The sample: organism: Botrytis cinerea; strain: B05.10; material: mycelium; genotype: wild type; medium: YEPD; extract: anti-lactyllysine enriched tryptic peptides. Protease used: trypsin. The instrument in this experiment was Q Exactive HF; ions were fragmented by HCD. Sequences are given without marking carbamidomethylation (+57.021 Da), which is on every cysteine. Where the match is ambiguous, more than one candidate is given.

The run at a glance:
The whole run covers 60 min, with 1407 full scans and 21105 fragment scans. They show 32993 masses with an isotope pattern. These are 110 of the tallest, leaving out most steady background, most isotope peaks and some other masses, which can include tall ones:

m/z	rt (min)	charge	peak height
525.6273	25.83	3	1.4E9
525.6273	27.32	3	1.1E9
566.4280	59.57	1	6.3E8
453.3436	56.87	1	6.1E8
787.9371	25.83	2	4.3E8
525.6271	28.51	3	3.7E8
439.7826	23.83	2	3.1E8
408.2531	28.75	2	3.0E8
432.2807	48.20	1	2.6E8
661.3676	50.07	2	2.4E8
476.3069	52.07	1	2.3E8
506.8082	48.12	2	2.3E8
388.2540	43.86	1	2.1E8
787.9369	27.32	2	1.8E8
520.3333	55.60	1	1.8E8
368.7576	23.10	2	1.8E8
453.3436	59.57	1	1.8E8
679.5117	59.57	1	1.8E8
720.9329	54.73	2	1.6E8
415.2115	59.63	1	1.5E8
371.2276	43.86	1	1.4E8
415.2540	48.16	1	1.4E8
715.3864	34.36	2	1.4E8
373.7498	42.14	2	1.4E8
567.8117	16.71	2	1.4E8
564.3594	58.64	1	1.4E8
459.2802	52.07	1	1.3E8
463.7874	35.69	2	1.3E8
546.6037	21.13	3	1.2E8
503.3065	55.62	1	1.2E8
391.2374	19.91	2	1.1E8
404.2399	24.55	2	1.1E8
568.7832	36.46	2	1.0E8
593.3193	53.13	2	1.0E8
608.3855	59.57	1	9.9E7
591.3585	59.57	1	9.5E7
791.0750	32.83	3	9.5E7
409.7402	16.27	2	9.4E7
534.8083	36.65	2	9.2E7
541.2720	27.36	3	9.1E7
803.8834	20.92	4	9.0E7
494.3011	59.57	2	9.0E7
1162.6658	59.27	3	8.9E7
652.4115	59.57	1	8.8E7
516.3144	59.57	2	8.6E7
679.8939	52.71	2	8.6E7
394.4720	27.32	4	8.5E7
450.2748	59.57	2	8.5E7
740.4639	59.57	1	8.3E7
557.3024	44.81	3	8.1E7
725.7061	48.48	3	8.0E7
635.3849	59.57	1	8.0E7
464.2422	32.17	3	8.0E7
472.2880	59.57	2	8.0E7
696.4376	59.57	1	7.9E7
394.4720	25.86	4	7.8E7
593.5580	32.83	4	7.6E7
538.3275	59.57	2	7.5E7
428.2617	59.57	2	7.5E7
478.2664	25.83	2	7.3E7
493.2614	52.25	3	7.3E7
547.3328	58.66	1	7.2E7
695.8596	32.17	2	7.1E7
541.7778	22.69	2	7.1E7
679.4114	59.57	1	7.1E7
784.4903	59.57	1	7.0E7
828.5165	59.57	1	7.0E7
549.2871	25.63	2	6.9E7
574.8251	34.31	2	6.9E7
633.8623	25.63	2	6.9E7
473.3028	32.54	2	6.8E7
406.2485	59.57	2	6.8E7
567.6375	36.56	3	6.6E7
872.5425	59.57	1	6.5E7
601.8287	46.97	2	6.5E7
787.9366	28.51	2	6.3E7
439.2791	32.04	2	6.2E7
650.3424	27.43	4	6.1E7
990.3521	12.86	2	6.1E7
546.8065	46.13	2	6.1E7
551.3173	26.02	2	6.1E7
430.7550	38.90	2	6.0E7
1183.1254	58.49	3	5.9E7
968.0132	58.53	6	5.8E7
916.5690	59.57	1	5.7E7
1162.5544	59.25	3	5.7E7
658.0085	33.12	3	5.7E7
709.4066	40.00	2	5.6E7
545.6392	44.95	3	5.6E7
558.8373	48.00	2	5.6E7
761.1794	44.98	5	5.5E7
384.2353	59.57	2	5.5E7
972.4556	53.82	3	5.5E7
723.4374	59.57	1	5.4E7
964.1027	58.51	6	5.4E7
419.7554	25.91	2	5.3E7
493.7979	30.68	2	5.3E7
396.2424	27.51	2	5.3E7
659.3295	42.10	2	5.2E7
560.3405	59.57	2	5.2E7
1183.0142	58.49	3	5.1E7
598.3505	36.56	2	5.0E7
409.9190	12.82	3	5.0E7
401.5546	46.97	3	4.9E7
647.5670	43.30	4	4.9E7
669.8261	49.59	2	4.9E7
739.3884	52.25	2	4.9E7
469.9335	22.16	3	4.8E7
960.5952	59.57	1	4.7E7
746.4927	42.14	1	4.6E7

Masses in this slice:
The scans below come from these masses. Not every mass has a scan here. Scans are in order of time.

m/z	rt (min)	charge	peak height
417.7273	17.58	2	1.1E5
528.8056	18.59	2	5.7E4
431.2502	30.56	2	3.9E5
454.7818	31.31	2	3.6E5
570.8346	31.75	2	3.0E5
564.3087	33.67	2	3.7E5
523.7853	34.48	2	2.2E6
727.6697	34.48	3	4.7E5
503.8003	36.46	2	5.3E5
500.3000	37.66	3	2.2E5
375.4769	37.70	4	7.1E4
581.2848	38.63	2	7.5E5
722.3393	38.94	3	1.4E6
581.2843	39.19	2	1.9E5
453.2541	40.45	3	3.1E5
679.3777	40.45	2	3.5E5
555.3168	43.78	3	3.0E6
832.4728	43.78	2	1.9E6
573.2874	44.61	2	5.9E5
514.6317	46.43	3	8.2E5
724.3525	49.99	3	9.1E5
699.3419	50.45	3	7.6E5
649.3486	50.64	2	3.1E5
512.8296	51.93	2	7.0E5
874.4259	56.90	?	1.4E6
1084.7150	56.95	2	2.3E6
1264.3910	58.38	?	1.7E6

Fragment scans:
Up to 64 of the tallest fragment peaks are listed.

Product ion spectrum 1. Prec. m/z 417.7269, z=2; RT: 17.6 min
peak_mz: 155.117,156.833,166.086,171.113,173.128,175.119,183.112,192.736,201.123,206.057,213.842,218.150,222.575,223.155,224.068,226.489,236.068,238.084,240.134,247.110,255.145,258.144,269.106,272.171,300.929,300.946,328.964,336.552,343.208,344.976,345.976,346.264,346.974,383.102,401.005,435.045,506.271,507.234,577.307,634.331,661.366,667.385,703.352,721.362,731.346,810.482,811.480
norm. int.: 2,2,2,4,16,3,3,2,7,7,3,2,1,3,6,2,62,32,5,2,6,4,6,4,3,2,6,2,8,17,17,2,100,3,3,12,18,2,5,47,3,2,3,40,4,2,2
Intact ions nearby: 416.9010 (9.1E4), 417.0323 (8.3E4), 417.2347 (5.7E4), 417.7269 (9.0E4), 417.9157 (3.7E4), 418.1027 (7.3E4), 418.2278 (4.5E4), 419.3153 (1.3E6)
Peaks accounted for:
173.128 a2
175.119 y1
183.112 b2-H2O
201.123 b2
240.134 b3-H2O
255.145 y2-NH3
258.144 b3
272.171 y2
343.208 y3
506.271 y4
577.307 y5
634.331 y6
703.352 y7-H2O
721.362 y7
ID: LSGAYAPR
Confidence: 0.99
Runners-up: none close

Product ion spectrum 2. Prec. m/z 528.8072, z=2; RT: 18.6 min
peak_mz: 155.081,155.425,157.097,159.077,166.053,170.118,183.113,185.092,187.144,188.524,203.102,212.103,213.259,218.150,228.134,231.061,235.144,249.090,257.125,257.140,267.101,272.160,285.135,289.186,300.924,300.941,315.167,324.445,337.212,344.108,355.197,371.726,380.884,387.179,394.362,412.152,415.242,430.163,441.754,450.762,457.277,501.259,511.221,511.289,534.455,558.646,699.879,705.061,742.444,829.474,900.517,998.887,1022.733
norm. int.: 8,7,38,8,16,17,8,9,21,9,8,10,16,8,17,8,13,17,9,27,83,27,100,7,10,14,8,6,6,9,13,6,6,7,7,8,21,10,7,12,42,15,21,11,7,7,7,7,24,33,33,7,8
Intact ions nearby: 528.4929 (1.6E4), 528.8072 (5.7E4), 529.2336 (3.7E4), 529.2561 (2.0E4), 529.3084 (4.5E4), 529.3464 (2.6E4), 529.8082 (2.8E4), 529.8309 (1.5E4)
Peaks accounted for:
157.097 b2
218.150 y2
228.134 b3
272.160 y3-NH3
289.186 y3
315.167 b4
371.726 y7^2
415.242 y8^2
441.754 y9-H2O^2
450.762 y9^2
457.277 y5
511.289 b5-H2O
742.444 y7
829.474 y8
900.517 y9
ID: GVASK[hydroxyisobutyryl]APAAAK
Confidence: 0.90
Runners-up: none close

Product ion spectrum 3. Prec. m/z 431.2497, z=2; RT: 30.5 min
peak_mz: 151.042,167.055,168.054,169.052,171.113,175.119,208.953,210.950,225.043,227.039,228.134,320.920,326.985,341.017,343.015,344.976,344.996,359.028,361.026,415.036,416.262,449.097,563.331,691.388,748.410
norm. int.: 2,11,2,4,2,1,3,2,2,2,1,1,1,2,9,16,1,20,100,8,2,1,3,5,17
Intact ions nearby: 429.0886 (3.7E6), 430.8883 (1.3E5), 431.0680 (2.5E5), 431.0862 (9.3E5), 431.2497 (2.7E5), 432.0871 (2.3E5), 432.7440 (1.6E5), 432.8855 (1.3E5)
Peaks accounted for:
171.113 b2
175.119 y1
228.134 b3
416.262 y3
563.331 y4
691.388 y6
748.410 y7
ID: IGGAFLQR
Confidence: 0.90
Runners-up: none close

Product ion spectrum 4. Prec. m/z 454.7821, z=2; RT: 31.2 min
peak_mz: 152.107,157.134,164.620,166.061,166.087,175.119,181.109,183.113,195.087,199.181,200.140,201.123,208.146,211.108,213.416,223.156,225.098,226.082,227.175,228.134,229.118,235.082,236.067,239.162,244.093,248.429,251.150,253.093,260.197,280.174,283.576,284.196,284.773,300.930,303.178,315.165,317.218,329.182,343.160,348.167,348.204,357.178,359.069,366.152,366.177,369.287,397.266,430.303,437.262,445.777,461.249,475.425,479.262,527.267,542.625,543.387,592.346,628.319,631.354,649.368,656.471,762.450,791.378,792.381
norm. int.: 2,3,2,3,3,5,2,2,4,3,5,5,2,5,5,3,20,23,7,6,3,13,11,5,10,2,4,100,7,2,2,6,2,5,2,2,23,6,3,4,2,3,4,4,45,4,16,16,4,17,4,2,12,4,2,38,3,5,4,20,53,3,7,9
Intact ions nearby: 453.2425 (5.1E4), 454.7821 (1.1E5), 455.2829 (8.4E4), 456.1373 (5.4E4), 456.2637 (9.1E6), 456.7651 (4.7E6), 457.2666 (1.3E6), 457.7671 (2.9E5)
Peaks accounted for:
199.181 internal II-CO
223.156 internal HI-CO
225.098 a2
227.175 internal II
235.082 b2-H2O
251.150 internal HI
253.093 b2
260.197 y2
284.196 internal IIG
317.218 y3
348.167 b3-H2O
366.177 b3
397.266 y7^2
430.303 y4
445.777 prec-H2O^2
461.249 b4-H2O
479.262 b4
543.387 y5
592.346 b5
631.354 b6-H2O
649.368 b6
656.471 y6
762.450 b7
ID: DHIIIGLK
Confidence: 0.99
Runners-up: none close

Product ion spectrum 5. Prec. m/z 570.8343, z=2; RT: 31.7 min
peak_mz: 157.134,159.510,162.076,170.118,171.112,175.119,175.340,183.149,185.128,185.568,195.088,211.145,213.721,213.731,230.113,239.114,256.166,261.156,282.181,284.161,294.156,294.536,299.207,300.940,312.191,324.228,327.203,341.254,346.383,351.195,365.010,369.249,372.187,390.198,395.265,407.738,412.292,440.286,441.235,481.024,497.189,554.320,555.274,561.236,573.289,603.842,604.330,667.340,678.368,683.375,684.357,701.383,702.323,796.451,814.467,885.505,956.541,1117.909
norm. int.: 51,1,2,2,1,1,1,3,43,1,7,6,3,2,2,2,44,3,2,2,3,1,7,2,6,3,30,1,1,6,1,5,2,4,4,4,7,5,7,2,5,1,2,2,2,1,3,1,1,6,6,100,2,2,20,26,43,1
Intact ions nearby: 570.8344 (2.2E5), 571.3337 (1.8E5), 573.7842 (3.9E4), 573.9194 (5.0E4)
Peaks accounted for:
157.134 a2
183.149 internal LP-CO
185.128 b2
211.145 internal LP
256.166 b3
261.156 y2
282.181 internal ALP
299.207 a4
312.191 internal PK[hydroxyisobutyryl]
327.203 b4
351.195 y5^2
369.249 internal LAAL
372.187 y3-H2O
390.198 y3
407.738 y6^2
412.292 a5
440.286 b5
441.235 internal PK[hydroxyisobutyryl]E
554.320 internal LPK[hydroxyisobutyryl]E
555.274 internal PK[hydroxyisobutyryl]EN
604.330 y4
683.375 y5-H2O
684.357 y5-NH3
701.383 y5
796.451 y6-H2O
814.467 y6
885.505 y7
956.541 y8
ID: ALAALPK[hydroxyisobutyryl]ENK
Confidence: 0.90
Runners-up: none close

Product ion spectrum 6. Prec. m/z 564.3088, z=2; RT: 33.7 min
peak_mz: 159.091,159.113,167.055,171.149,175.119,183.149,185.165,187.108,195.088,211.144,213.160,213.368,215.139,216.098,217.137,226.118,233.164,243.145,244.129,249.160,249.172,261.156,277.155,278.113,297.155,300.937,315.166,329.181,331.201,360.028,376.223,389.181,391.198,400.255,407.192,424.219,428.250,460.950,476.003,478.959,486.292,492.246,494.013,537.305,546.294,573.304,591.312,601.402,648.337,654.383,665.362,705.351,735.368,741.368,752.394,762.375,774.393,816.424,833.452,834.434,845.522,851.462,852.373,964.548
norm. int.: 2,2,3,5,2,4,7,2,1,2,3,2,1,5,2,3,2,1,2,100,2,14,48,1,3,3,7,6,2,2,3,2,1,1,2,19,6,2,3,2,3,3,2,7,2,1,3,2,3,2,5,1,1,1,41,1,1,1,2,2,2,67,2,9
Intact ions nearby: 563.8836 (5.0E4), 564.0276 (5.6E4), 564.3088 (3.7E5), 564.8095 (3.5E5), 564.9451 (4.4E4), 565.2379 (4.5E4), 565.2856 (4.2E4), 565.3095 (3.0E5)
Peaks accounted for:
159.113 internal VS-CO
185.165 internal LV-CO
187.108 internal VS
213.160 internal LV
216.098 internal SQ
243.145 y2-H2O
244.129 y2-NH3
249.160 a2
261.156 y2
277.155 b2
278.113 internal YN
297.155 internal VSQ-H2O
315.166 internal VSQ
329.181 internal SQI
376.223 b3
391.198 internal IYN
407.192 y3-NH3
424.219 y3
428.250 internal LVSQ
492.246 internal SQIY
537.305 y4
573.304 b5-H2O
591.312 b5
648.337 y5-NH3
665.362 y5
735.368 y6-NH3
752.394 y6
833.452 y7-H2O
834.434 y7-NH3
851.462 y7
964.548 y8
ID: YLVSQIYNK
Confidence: 0.99
Runners-up: none close

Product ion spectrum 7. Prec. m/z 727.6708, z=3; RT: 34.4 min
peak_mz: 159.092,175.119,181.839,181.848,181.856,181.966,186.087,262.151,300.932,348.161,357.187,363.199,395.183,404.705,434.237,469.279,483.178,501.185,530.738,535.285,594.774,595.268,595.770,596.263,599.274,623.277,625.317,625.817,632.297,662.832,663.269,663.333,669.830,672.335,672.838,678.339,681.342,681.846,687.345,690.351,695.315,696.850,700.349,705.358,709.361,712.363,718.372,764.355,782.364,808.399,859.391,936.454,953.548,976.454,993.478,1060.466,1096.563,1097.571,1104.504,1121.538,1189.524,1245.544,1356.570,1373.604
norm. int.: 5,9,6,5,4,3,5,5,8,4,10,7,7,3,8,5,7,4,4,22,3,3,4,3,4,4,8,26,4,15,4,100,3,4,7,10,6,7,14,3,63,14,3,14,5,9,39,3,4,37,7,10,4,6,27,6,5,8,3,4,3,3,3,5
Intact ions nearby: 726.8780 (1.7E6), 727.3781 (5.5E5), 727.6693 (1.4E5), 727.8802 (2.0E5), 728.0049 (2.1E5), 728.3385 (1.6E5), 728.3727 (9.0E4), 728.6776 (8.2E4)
Peaks accounted for:
159.092 immonium W
175.119 y1
186.087 internal QG
262.151 y2
348.161 y6^2
363.199 y3
395.183 b3
404.705 y7^2
434.237 y4
530.738 b9^2
535.285 y5
599.274 b5
623.277 b11^2
695.315 y6
712.363 b6
808.399 y7
859.391 b7
936.454 y8
976.454 y9-NH3
993.478 y9
1060.466 b9
1104.504 y10-NH3
1121.538 y10
1245.544 b11
1356.570 b12-NH3
1373.604 b12
ID: WAHFGIM[Oxidation]SNQGQICTATSR
Confidence: 0.99
Runners-up: none close

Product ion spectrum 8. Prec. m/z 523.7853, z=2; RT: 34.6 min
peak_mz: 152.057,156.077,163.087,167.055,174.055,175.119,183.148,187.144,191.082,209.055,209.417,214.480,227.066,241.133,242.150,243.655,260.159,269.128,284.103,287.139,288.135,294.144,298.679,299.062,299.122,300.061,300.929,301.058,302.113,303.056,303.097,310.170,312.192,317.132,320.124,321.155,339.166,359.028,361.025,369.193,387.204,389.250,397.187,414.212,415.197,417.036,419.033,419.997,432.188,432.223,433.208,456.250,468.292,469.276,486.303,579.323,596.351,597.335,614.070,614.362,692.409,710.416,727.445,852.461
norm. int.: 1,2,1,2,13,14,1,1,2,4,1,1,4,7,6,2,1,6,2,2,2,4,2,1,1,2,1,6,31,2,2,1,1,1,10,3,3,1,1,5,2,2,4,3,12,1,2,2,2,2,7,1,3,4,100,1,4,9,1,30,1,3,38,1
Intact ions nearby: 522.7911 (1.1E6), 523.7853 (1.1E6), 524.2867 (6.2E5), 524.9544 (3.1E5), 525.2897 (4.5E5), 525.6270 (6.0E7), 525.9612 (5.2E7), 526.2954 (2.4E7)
Peaks accounted for:
175.119 y1
242.150 a3
312.192 internal PK[hydroxyisobutyryl]
389.250 y2
415.197 b4-H2O
433.208 b4
468.292 y3-H2O
469.276 y3-NH3
486.303 y3
596.351 y4-H2O
597.335 y4-NH3
614.362 y4
ID: ATPYQPK[hydroxyisobutyryl]R
Confidence: 0.90
Runners-up: none close

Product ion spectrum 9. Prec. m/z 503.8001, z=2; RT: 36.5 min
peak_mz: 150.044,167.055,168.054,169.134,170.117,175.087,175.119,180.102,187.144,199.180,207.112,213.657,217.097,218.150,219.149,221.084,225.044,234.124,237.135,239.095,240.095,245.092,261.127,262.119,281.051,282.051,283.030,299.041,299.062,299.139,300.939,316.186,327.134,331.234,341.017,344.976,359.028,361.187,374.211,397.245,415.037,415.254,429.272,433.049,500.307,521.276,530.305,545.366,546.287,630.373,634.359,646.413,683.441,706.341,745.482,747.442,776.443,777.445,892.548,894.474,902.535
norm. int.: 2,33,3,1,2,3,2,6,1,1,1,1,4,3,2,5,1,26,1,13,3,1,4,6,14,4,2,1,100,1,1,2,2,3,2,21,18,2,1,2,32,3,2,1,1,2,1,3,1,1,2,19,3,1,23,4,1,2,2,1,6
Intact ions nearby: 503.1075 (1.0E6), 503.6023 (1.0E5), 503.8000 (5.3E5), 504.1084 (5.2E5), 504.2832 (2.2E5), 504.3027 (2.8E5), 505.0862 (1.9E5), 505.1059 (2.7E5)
Peaks accounted for:
218.150 y2
234.124 a2
245.092 b2-NH3
262.119 b2
331.234 y3
361.187 b3
397.245 internal VTK[hydroxyisobutyryl]-H2O
415.254 internal VTK[hydroxyisobutyryl]
429.272 internal TK[hydroxyisobutyryl]I
500.307 internal TK[hydroxyisobutyryl]IA
545.366 y4
646.413 y5
745.482 y6
892.548 y7
ID: NFVTK[hydroxyisobutyryl]IAK
Confidence: 0.90
Runners-up: none close

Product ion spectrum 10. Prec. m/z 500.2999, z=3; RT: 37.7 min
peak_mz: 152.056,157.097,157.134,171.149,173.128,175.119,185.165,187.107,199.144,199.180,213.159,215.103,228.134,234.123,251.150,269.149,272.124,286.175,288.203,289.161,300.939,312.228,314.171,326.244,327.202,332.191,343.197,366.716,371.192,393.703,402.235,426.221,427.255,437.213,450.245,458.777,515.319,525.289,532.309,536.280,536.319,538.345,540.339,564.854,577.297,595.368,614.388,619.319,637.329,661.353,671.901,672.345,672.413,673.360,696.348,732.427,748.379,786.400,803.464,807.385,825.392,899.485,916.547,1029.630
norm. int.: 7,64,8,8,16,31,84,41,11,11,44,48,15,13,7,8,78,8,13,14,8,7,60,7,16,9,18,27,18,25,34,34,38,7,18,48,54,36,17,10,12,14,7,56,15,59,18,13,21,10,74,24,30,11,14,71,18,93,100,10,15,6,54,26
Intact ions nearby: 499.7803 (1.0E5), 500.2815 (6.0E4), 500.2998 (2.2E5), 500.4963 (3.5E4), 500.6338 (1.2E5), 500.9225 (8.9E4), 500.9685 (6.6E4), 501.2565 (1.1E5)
Peaks accounted for:
157.097 b2
171.149 internal VV-CO
175.119 y1
185.165 internal VL-CO
187.107 internal VD-CO
199.144 internal VV
213.159 internal VL
215.103 internal VD
251.150 internal HI
272.124 b3
288.203 y2
312.228 internal VVL
314.171 internal VDV
326.244 internal VLI
343.197 a4
366.716 y6^2
371.192 b4
402.235 y7^2
427.255 internal DVVL
458.777 y8^2
515.319 y9^2
538.345 y4
564.854 y10^2
595.368 y5
614.388 y11^2
671.901 y12^2
732.427 y6
803.464 y7
916.547 y8
1029.630 y9
ID: GVDVVLIAHGHILR
Confidence: 0.99
Runners-up: none close

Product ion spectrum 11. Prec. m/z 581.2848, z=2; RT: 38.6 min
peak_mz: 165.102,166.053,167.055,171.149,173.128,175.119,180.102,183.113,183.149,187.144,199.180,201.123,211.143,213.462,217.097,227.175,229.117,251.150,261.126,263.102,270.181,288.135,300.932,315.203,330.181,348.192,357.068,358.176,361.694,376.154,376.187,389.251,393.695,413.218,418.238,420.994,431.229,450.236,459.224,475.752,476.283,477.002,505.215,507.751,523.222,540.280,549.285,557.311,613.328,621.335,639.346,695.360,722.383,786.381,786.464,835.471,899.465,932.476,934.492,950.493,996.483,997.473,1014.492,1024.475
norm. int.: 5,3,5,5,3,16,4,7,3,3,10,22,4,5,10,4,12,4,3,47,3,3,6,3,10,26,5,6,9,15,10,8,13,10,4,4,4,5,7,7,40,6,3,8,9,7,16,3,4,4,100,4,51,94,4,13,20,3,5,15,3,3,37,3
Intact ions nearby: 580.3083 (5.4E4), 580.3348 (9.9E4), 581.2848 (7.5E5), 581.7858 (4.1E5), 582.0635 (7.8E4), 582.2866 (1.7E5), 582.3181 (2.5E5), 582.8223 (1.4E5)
Peaks accounted for:
175.119 y1
201.123 internal DL-CO
229.117 internal DL
261.126 internal LM[Oxidation]
263.102 b2
348.192 a3
358.176 b3-H2O
361.694 y5-CH4SO^2
376.154 internal DLM[Oxidation]
376.187 b3
389.251 y2
393.695 y5^2
418.238 y6-CH4SO^2
450.236 y6^2
459.224 b4-CH4SO
475.752 y7-CH4SO^2
476.283 y3
505.215 b4-H2O
507.751 y7^2
523.222 b4
549.285 prec-CH4SO^2
621.335 y4-H2O
639.346 y4
722.383 y5-CH4SO
786.381 y5
835.471 y6-CH4SO
899.465 y6
950.493 y7-CH4SO
996.483 y7-H2O
997.473 y7-NH3
1014.492 y7
ID: FDLM[Oxidation]YSK[hydroxyisobutyryl]R
Confidence: 0.90
Runners-up: none close

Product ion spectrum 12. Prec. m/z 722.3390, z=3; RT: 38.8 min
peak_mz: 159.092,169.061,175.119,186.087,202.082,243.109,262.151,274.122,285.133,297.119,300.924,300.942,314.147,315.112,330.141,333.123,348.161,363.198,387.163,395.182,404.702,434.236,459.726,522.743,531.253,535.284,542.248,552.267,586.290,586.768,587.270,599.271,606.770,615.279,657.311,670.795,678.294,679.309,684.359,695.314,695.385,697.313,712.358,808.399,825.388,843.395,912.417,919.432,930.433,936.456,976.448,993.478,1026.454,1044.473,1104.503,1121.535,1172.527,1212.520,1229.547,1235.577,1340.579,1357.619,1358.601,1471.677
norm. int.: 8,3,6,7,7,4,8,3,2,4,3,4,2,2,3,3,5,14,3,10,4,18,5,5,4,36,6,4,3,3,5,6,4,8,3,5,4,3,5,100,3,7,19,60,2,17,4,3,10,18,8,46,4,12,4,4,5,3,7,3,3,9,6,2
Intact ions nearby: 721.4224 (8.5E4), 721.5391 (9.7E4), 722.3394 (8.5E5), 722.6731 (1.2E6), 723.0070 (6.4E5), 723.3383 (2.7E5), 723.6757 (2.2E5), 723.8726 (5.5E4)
Compared with scan 7, this peptide measures about 16.00 Da lighter. Shared peaks include that scan's y5, y6, y6^2, y7, y7^2, y8, y9 and y10. Shifted by that mass, divided by the ion's charge: scan 7's b7 to 843.395, b9 to 1044.473, b9^2 to 522.743, b11 to 1229.547, b11^2 to 615.279.
Peaks accounted for:
159.092 immonium W
175.119 y1
186.087 internal QG
202.082 internal SN
243.109 internal NQ
262.151 y2
274.122 internal IC
285.133 internal HF
314.147 internal QGQ
315.112 internal MSN-H2O
330.141 internal SNQ
333.123 internal MSN
348.161 y6^2
363.198 y3
387.163 internal SNQG
395.182 b3
404.702 y7^2
434.236 y4
459.726 y8-H2O^2
522.743 b9^2
535.284 y5
542.248 b4
552.267 y10-H2O^2
586.768 b10^2
587.270 b10^2 M+1
599.271 b5
606.770 b11-NH3^2
615.279 b11^2
670.795 b12-NH3^2
679.309 b12^2
684.359 a6
695.314 y6
712.358 b6
808.399 y7
825.388 b7-H2O
843.395 b7
912.417 b8-H2O
919.432 y8-NH3
930.433 b8
936.456 y8
976.448 y9-NH3
993.478 y9
1026.454 b9-H2O
1044.473 b9
1104.503 y10-NH3
1121.535 y10
1172.527 b10
1212.520 b11-NH3
1229.547 b11
1235.577 y11
1340.579 b12-NH3
1357.619 b12
ID: WAHFGIMSNQGQICTATSR
Confidence: 0.98
Runners-up: none close

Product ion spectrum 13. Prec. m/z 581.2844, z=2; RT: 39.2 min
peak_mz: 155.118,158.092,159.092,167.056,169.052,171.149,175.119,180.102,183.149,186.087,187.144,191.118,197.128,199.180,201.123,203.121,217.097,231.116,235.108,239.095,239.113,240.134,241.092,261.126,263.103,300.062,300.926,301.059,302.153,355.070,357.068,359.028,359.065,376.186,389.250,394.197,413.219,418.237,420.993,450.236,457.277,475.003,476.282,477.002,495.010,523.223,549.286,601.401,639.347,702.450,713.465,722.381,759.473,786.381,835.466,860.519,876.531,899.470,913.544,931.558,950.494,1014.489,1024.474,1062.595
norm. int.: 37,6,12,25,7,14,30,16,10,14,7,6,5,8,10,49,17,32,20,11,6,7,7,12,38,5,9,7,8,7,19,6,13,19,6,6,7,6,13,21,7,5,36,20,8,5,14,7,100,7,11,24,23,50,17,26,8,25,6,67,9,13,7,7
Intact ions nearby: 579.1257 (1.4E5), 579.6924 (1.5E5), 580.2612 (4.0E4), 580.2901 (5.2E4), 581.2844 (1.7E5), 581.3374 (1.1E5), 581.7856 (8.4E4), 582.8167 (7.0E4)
Same precursor as scan 11. Shared peaks include scan 11's y1, y2, y3, y4, y5, y6, y6^2 and y7.
Peaks accounted for:
158.092 y1-NH3
175.119 y1
235.108 a2
263.103 b2
376.186 b3
389.250 y2
418.237 y6-CH4SO^2
450.236 y6^2
476.282 y3
523.223 b4
549.286 prec-CH4SO^2
639.347 y4
722.381 y5-CH4SO
786.381 y5
835.466 y6-CH4SO
899.470 y6
950.494 y7-CH4SO
1014.489 y7
ID: FDLM[Oxidation]YSK[hydroxyisobutyryl]R
Confidence: 0.90
Runners-up: none close

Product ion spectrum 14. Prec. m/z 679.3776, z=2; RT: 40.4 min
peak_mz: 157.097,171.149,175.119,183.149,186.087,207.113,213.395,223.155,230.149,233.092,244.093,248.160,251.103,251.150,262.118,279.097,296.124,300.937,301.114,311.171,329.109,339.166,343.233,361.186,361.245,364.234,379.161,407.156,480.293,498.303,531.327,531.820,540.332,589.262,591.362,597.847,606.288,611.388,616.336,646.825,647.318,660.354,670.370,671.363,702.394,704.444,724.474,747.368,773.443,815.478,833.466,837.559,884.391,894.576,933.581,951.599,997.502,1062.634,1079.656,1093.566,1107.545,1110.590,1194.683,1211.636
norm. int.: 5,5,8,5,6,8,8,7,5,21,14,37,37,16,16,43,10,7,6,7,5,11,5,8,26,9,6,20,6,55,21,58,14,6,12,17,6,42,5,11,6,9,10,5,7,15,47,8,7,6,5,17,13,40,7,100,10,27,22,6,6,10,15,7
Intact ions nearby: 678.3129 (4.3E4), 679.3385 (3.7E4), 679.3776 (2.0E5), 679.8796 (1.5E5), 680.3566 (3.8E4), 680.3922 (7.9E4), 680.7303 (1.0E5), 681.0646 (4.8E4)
Peaks accounted for:
186.087 internal QG
223.155 internal LH-CO
230.149 y2-H2O
244.093 internal DQ
248.160 y2
251.103 a2
251.150 internal LH
279.097 b2
301.114 internal DQG
343.233 y3-H2O
361.245 y3
364.234 internal LLH
379.161 a3
407.156 b3
480.293 y4-H2O
498.303 y4
531.327 y10-H2O^2
531.820 y10-NH3^2
540.332 y10^2
597.847 y11^2
611.388 y5
670.370 prec-H2O^2
724.474 y6
747.368 b7
837.559 y7
894.576 y8
933.581 y9-H2O
951.599 y9
997.502 b9
1062.634 y10-NH3
1079.656 y10
1093.566 b10-NH3
1110.590 b10
1194.683 y11
1211.636 b11
ID: YDQGGLLLHLTK
Confidence: 0.99
Runners-up: none close

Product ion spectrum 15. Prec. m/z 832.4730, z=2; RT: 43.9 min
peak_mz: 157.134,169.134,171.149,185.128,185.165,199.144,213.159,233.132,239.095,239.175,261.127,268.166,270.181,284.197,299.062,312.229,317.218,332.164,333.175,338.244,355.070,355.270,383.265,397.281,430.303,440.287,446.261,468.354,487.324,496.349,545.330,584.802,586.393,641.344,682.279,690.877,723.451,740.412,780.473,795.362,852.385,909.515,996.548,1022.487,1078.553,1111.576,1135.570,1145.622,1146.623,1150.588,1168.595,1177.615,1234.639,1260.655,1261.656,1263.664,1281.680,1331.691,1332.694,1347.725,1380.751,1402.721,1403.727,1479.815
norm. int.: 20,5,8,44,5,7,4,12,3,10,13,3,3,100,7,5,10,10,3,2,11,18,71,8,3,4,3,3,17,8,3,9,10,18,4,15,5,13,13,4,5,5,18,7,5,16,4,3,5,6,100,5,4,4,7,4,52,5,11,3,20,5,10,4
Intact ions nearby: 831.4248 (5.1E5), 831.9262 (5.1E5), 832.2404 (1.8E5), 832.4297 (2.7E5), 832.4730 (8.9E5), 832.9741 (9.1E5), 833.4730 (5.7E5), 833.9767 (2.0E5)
Peaks accounted for:
157.134 a2
171.149 internal VV-CO
185.128 b2
185.165 internal IV-CO
199.144 internal VV
213.159 internal IV
270.181 internal VIG
284.197 b3
312.229 internal IVV
317.218 y3
355.270 a4
383.265 b4
430.303 y4
468.354 a5
487.324 y5
496.349 b5
584.802 y12^2
586.393 y6
641.344 y13^2
690.877 y14^2
723.451 y7
740.412 y15^2
780.473 y8
909.515 y9
996.548 y10
1078.553 b11
1111.576 y11
1150.588 y12-H2O
1168.595 y12
1177.615 b12
1234.639 b13
1263.664 y13-H2O
1281.680 y13
1347.725 b14
1380.751 y14
1479.815 y15
ID: AIVVIGDSEGHVGLGIK
Confidence: 0.99
Runners-up: none close

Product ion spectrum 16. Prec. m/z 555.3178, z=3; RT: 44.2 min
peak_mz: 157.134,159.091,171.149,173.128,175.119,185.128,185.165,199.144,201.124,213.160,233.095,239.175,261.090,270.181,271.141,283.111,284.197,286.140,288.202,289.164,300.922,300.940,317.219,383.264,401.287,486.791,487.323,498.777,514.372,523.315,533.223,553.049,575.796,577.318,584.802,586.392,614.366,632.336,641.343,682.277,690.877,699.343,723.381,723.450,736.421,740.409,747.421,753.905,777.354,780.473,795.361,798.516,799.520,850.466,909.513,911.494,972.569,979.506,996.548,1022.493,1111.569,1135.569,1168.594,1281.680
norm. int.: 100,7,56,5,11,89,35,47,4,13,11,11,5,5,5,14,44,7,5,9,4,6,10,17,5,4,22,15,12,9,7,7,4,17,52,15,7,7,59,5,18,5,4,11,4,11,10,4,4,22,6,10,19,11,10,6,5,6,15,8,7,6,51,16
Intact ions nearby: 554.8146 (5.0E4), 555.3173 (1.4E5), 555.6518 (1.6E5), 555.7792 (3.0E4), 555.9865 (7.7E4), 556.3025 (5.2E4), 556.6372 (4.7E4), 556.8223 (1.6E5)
The same neutral mass as scan 15, at another charge and at about the same time. The peaks in common include that scan's y10, y11, y12, y12^2, y13, y13^2, y14^2 and y15^2.
Peaks accounted for:
157.134 a2
171.149 internal VV-CO
185.128 b2
185.165 internal IV-CO
199.144 internal VV
213.160 internal IV
270.181 internal VIG
284.197 b3
286.140 internal IGD
317.219 y3
383.264 b4
487.323 y5
498.777 y10^2
575.796 y12-H2O^2
584.802 y12^2
586.392 y6
632.336 y13-H2O^2
641.343 y13^2
690.877 y14^2
723.450 y7
740.409 y15^2
780.473 y8
909.513 y9
996.548 y10
1111.569 y11
1168.594 y12
1281.680 y13
ID: AIVVIGDSEGHVGLGIK
Confidence: 0.99
Runners-up: none close

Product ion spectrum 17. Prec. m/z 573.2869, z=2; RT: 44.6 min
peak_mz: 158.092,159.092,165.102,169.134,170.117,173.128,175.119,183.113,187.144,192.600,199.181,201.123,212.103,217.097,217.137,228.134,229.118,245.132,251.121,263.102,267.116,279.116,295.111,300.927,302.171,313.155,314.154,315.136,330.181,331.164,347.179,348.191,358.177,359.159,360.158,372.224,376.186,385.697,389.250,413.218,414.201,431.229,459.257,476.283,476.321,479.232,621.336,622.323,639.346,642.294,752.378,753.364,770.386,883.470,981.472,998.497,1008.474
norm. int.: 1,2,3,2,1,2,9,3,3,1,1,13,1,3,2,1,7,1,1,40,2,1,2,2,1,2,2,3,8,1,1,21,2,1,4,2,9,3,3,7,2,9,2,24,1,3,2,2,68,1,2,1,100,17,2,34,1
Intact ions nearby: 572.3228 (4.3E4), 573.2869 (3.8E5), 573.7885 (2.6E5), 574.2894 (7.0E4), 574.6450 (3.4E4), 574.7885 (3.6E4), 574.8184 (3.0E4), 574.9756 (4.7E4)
Against scan 13, this peptide measures about 16.00 Da lighter. Shared peaks include that scan's b2, b3, y1, y2, y3 and y4. Shifted by that mass: scan 13's y5 to 770.386, y6 to 883.470, y7 to 998.497.
Peaks accounted for:
158.092 y1-NH3
175.119 y1
201.123 internal DL-CO
217.137 internal LM-CO
229.118 internal DL
245.132 internal LM
263.102 b2
267.116 internal MY-CO
295.111 internal MY
302.171 internal SK[hydroxyisobutyryl]
348.191 a3
358.177 b3-H2O
360.158 internal DLM
372.224 y2-NH3
376.186 b3
385.697 y5^2
389.250 y2
459.257 y3-NH3
476.283 y3
621.336 y4-H2O
622.323 y4-NH3
639.346 y4
752.378 y5-H2O
753.364 y5-NH3
770.386 y5
883.470 y6
981.472 y7-NH3
998.497 y7
ID: FDLMYSK[hydroxyisobutyryl]R
Confidence: 0.90
Runners-up: none close

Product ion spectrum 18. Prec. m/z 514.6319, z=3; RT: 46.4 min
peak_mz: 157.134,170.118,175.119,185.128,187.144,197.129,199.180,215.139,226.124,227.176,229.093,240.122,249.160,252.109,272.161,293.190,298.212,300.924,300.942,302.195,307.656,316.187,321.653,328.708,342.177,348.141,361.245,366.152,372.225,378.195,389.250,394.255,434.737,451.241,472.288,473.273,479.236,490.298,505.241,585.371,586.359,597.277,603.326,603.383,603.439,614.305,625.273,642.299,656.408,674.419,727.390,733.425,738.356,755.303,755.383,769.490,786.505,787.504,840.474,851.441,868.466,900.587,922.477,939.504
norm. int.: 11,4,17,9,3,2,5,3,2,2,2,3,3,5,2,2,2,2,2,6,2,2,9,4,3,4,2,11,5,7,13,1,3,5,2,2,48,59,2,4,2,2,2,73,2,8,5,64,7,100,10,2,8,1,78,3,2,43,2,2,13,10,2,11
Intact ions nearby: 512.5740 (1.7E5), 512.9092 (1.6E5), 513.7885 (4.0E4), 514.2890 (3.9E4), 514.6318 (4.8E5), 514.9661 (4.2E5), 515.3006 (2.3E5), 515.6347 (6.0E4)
Peaks accounted for:
199.180 internal LL-CO
227.176 internal LL
272.161 y5-H2O^2
321.653 b5^2
328.708 y6-H2O^2
378.195 b6^2
394.255 y7^2
434.737 b7^2
614.305 a5
625.273 b5-NH3
642.299 b5
656.408 y6-H2O
674.419 y6
727.390 a6
738.356 b6-NH3
755.383 b6
769.490 y7-H2O
787.504 y7
840.474 a7
851.441 b7-NH3
868.466 b7
900.587 y8
ID: [Acetyl]-M[Oxidation]RPAQLLLNTAKK
Confidence: 0.60
Runners-up: none close

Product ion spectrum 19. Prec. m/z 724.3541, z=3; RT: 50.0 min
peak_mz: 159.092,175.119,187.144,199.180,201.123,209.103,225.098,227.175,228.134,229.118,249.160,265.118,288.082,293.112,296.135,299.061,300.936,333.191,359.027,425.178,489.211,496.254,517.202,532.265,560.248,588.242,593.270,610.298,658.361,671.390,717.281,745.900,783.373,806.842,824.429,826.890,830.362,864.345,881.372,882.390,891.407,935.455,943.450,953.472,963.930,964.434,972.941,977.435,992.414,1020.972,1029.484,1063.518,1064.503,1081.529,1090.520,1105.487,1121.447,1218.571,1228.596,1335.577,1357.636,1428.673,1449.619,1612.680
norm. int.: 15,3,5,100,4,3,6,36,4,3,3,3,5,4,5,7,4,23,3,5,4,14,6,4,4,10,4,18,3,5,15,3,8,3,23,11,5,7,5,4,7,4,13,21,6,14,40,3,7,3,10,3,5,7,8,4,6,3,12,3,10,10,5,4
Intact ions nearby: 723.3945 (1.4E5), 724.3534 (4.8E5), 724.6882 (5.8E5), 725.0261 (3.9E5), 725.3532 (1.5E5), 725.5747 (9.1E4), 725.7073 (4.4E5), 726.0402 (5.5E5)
Peaks accounted for:
159.092 immonium W
199.180 a2
209.103 internal HA
225.098 internal SH
227.175 b2
228.134 internal LN
265.118 internal YE-CO
293.112 internal YE
296.135 internal SHA
333.191 y2
425.178 internal ESHA
496.254 y3
517.202 internal YESH
532.265 y8-H2O^2
593.270 y4-NH3
610.298 y4
783.373 y12^2
824.429 y6
826.890 y13^2
891.407 y14^2
935.455 y7-H2O
943.450 b8
953.472 y7
963.930 y15-H2O^2
964.434 y15-NH3^2
972.941 y15^2
1020.972 y16-NH3^2
1029.484 y16^2
1063.518 y8-H2O
1064.503 y8-NH3
1081.529 y8
1090.520 b9
1218.571 b10
1228.596 y9
1357.636 y10
1428.673 y11
ID: LLYESHAEFQETLNYWK
Confidence: 0.99
Runners-up: none close

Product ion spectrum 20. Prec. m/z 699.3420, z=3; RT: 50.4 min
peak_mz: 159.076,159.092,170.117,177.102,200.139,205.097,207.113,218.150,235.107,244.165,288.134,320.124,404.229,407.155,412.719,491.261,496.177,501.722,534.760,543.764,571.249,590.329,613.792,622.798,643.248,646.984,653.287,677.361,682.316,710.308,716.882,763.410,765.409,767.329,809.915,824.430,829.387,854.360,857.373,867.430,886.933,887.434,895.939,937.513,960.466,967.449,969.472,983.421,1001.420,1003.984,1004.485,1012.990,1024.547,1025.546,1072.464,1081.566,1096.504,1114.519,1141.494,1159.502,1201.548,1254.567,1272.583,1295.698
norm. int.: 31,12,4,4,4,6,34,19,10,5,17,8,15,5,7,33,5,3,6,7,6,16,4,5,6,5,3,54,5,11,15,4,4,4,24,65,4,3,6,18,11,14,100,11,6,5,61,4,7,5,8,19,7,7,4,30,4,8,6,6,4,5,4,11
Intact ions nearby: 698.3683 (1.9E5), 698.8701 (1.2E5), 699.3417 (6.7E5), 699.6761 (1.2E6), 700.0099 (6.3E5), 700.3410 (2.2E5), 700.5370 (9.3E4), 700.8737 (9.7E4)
Peaks accounted for:
159.076 b2
159.092 immonium W
177.102 internal FG-CO
200.139 y2-H2O
205.097 internal FG
207.113 internal SF-CO
218.150 y2
235.107 internal SF
288.134 b3-H2O
320.124 internal FGD
404.229 y3
407.155 internal SFGD
412.719 y7^2
491.261 y4
571.249 b11-H2O^2
590.329 y5
677.361 y6
716.882 y12^2
809.915 y14^2
824.430 y7
867.430 y15^2
886.933 y16-H2O^2
887.434 y16-NH3^2
895.939 y16^2
937.513 y8
960.466 y17-H2O^2
969.472 y17^2
1003.984 y18-H2O^2
1004.485 y18-H2O^2 M+1
1012.990 y18^2
1024.547 y9
1025.546 y9 M+1
1072.464 b10
1081.566 y10
1141.494 b11-H2O
1159.502 b11
1254.567 b12-H2O
1272.583 b12
1295.698 y11
ID: ASFGDGEHK[hydroxyisobutyryl]GSIFSVSWAK
Confidence: 0.90
Runners-up: none close

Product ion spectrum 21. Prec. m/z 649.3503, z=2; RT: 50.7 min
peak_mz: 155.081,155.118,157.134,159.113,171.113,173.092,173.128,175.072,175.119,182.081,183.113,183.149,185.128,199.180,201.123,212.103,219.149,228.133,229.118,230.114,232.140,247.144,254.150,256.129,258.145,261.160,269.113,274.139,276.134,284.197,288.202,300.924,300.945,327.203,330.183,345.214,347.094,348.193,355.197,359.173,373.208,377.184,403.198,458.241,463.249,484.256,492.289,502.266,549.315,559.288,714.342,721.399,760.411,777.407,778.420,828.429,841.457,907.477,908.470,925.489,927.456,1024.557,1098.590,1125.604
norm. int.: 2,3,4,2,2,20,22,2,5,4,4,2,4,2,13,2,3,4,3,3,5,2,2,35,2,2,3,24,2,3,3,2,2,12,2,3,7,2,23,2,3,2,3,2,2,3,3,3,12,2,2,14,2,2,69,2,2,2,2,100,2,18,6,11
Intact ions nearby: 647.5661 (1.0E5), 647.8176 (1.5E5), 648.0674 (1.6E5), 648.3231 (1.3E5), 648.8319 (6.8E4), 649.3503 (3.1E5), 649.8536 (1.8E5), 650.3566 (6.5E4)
Peaks accounted for:
155.081 b2-H2O
171.113 internal LG
173.092 b2
173.128 internal TV-CO
175.119 y1
183.113 internal TV-H2O
201.123 internal TV
212.103 internal GAT-H2O
219.149 internal VF-CO
230.114 internal GAT
232.140 y2
247.144 internal VF
256.129 b3-H2O
261.160 internal FL
274.139 b3
276.134 internal FGA
330.183 internal TVF-H2O
345.214 a4
348.193 internal TVF
355.197 b4-H2O
373.208 b4
377.184 internal FGAT
463.249 y9^2
492.289 y4
502.266 b5-H2O
549.315 y5
559.288 b6-H2O
721.399 y7
760.411 y8-H2O
778.420 y8
907.477 y9-H2O
908.470 y9-NH3
925.489 y9
1024.557 y10
1125.604 y11
ID: TATVFGATGFLGR
Confidence: 0.99
Runners-up: none close

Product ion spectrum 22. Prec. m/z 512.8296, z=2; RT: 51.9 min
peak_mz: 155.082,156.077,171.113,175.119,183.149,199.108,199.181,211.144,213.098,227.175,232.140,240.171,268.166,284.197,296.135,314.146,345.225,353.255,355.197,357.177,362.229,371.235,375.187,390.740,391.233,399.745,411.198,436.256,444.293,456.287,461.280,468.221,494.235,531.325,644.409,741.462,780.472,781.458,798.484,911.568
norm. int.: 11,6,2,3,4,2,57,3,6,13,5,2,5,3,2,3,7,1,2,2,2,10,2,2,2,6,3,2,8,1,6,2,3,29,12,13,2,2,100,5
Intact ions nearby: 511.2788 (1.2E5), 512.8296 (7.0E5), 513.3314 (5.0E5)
Peaks accounted for:
155.082 internal GP
171.113 internal IG
175.119 y1
183.149 internal PL-CO
199.181 a2
211.144 internal PL
227.175 b2
232.140 y2
268.166 internal IGP
284.197 b3
345.225 y3
355.197 internal GPLS
362.229 y7-H2O^2
371.235 y7^2
390.740 y8-H2O^2
391.233 y8-NH3^2
399.745 y8^2
444.293 y4
456.287 y9^2
531.325 y5
644.409 y6
741.462 y7
780.472 y8-H2O
781.458 y8-NH3
798.484 y8
911.568 y9
ID: LIGPLSVIGR
Confidence: 0.99
Runners-up: none close

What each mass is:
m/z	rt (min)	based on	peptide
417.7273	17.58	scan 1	LSGAYAPR
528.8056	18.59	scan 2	GVASK[hydroxyisobutyryl]APAAAK
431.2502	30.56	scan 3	IGGAFLQR
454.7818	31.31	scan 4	DHIIIGLK
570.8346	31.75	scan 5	ALAALPK[hydroxyisobutyryl]ENK
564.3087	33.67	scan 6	YLVSQIYNK
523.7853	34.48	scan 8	ATPYQPK[hydroxyisobutyryl]R
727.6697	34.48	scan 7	WAHFGIM[Oxidation]SNQGQICTATSR
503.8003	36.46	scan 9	NFVTK[hydroxyisobutyryl]IAK
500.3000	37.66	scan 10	GVDVVLIAHGHILR
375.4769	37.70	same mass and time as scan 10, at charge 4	GVDVVLIAHGHILR
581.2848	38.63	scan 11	FDLM[Oxidation]YSK[hydroxyisobutyryl]R
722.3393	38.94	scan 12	WAHFGIMSNQGQICTATSR
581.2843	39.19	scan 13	FDLM[Oxidation]YSK[hydroxyisobutyryl]R
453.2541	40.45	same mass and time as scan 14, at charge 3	YDQGGLLLHLTK
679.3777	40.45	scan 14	YDQGGLLLHLTK
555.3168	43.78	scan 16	AIVVIGDSEGHVGLGIK
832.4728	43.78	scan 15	AIVVIGDSEGHVGLGIK
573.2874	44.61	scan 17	FDLMYSK[hydroxyisobutyryl]R
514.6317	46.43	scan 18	[Acetyl]-M[Oxidation]RPAQLLLNTAKK (uncertain)
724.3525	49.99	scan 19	LLYESHAEFQETLNYWK
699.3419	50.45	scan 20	ASFGDGEHK[hydroxyisobutyryl]GSIFSVSWAK
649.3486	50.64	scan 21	TATVFGATGFLGR
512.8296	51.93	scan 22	LIGPLSVIGR
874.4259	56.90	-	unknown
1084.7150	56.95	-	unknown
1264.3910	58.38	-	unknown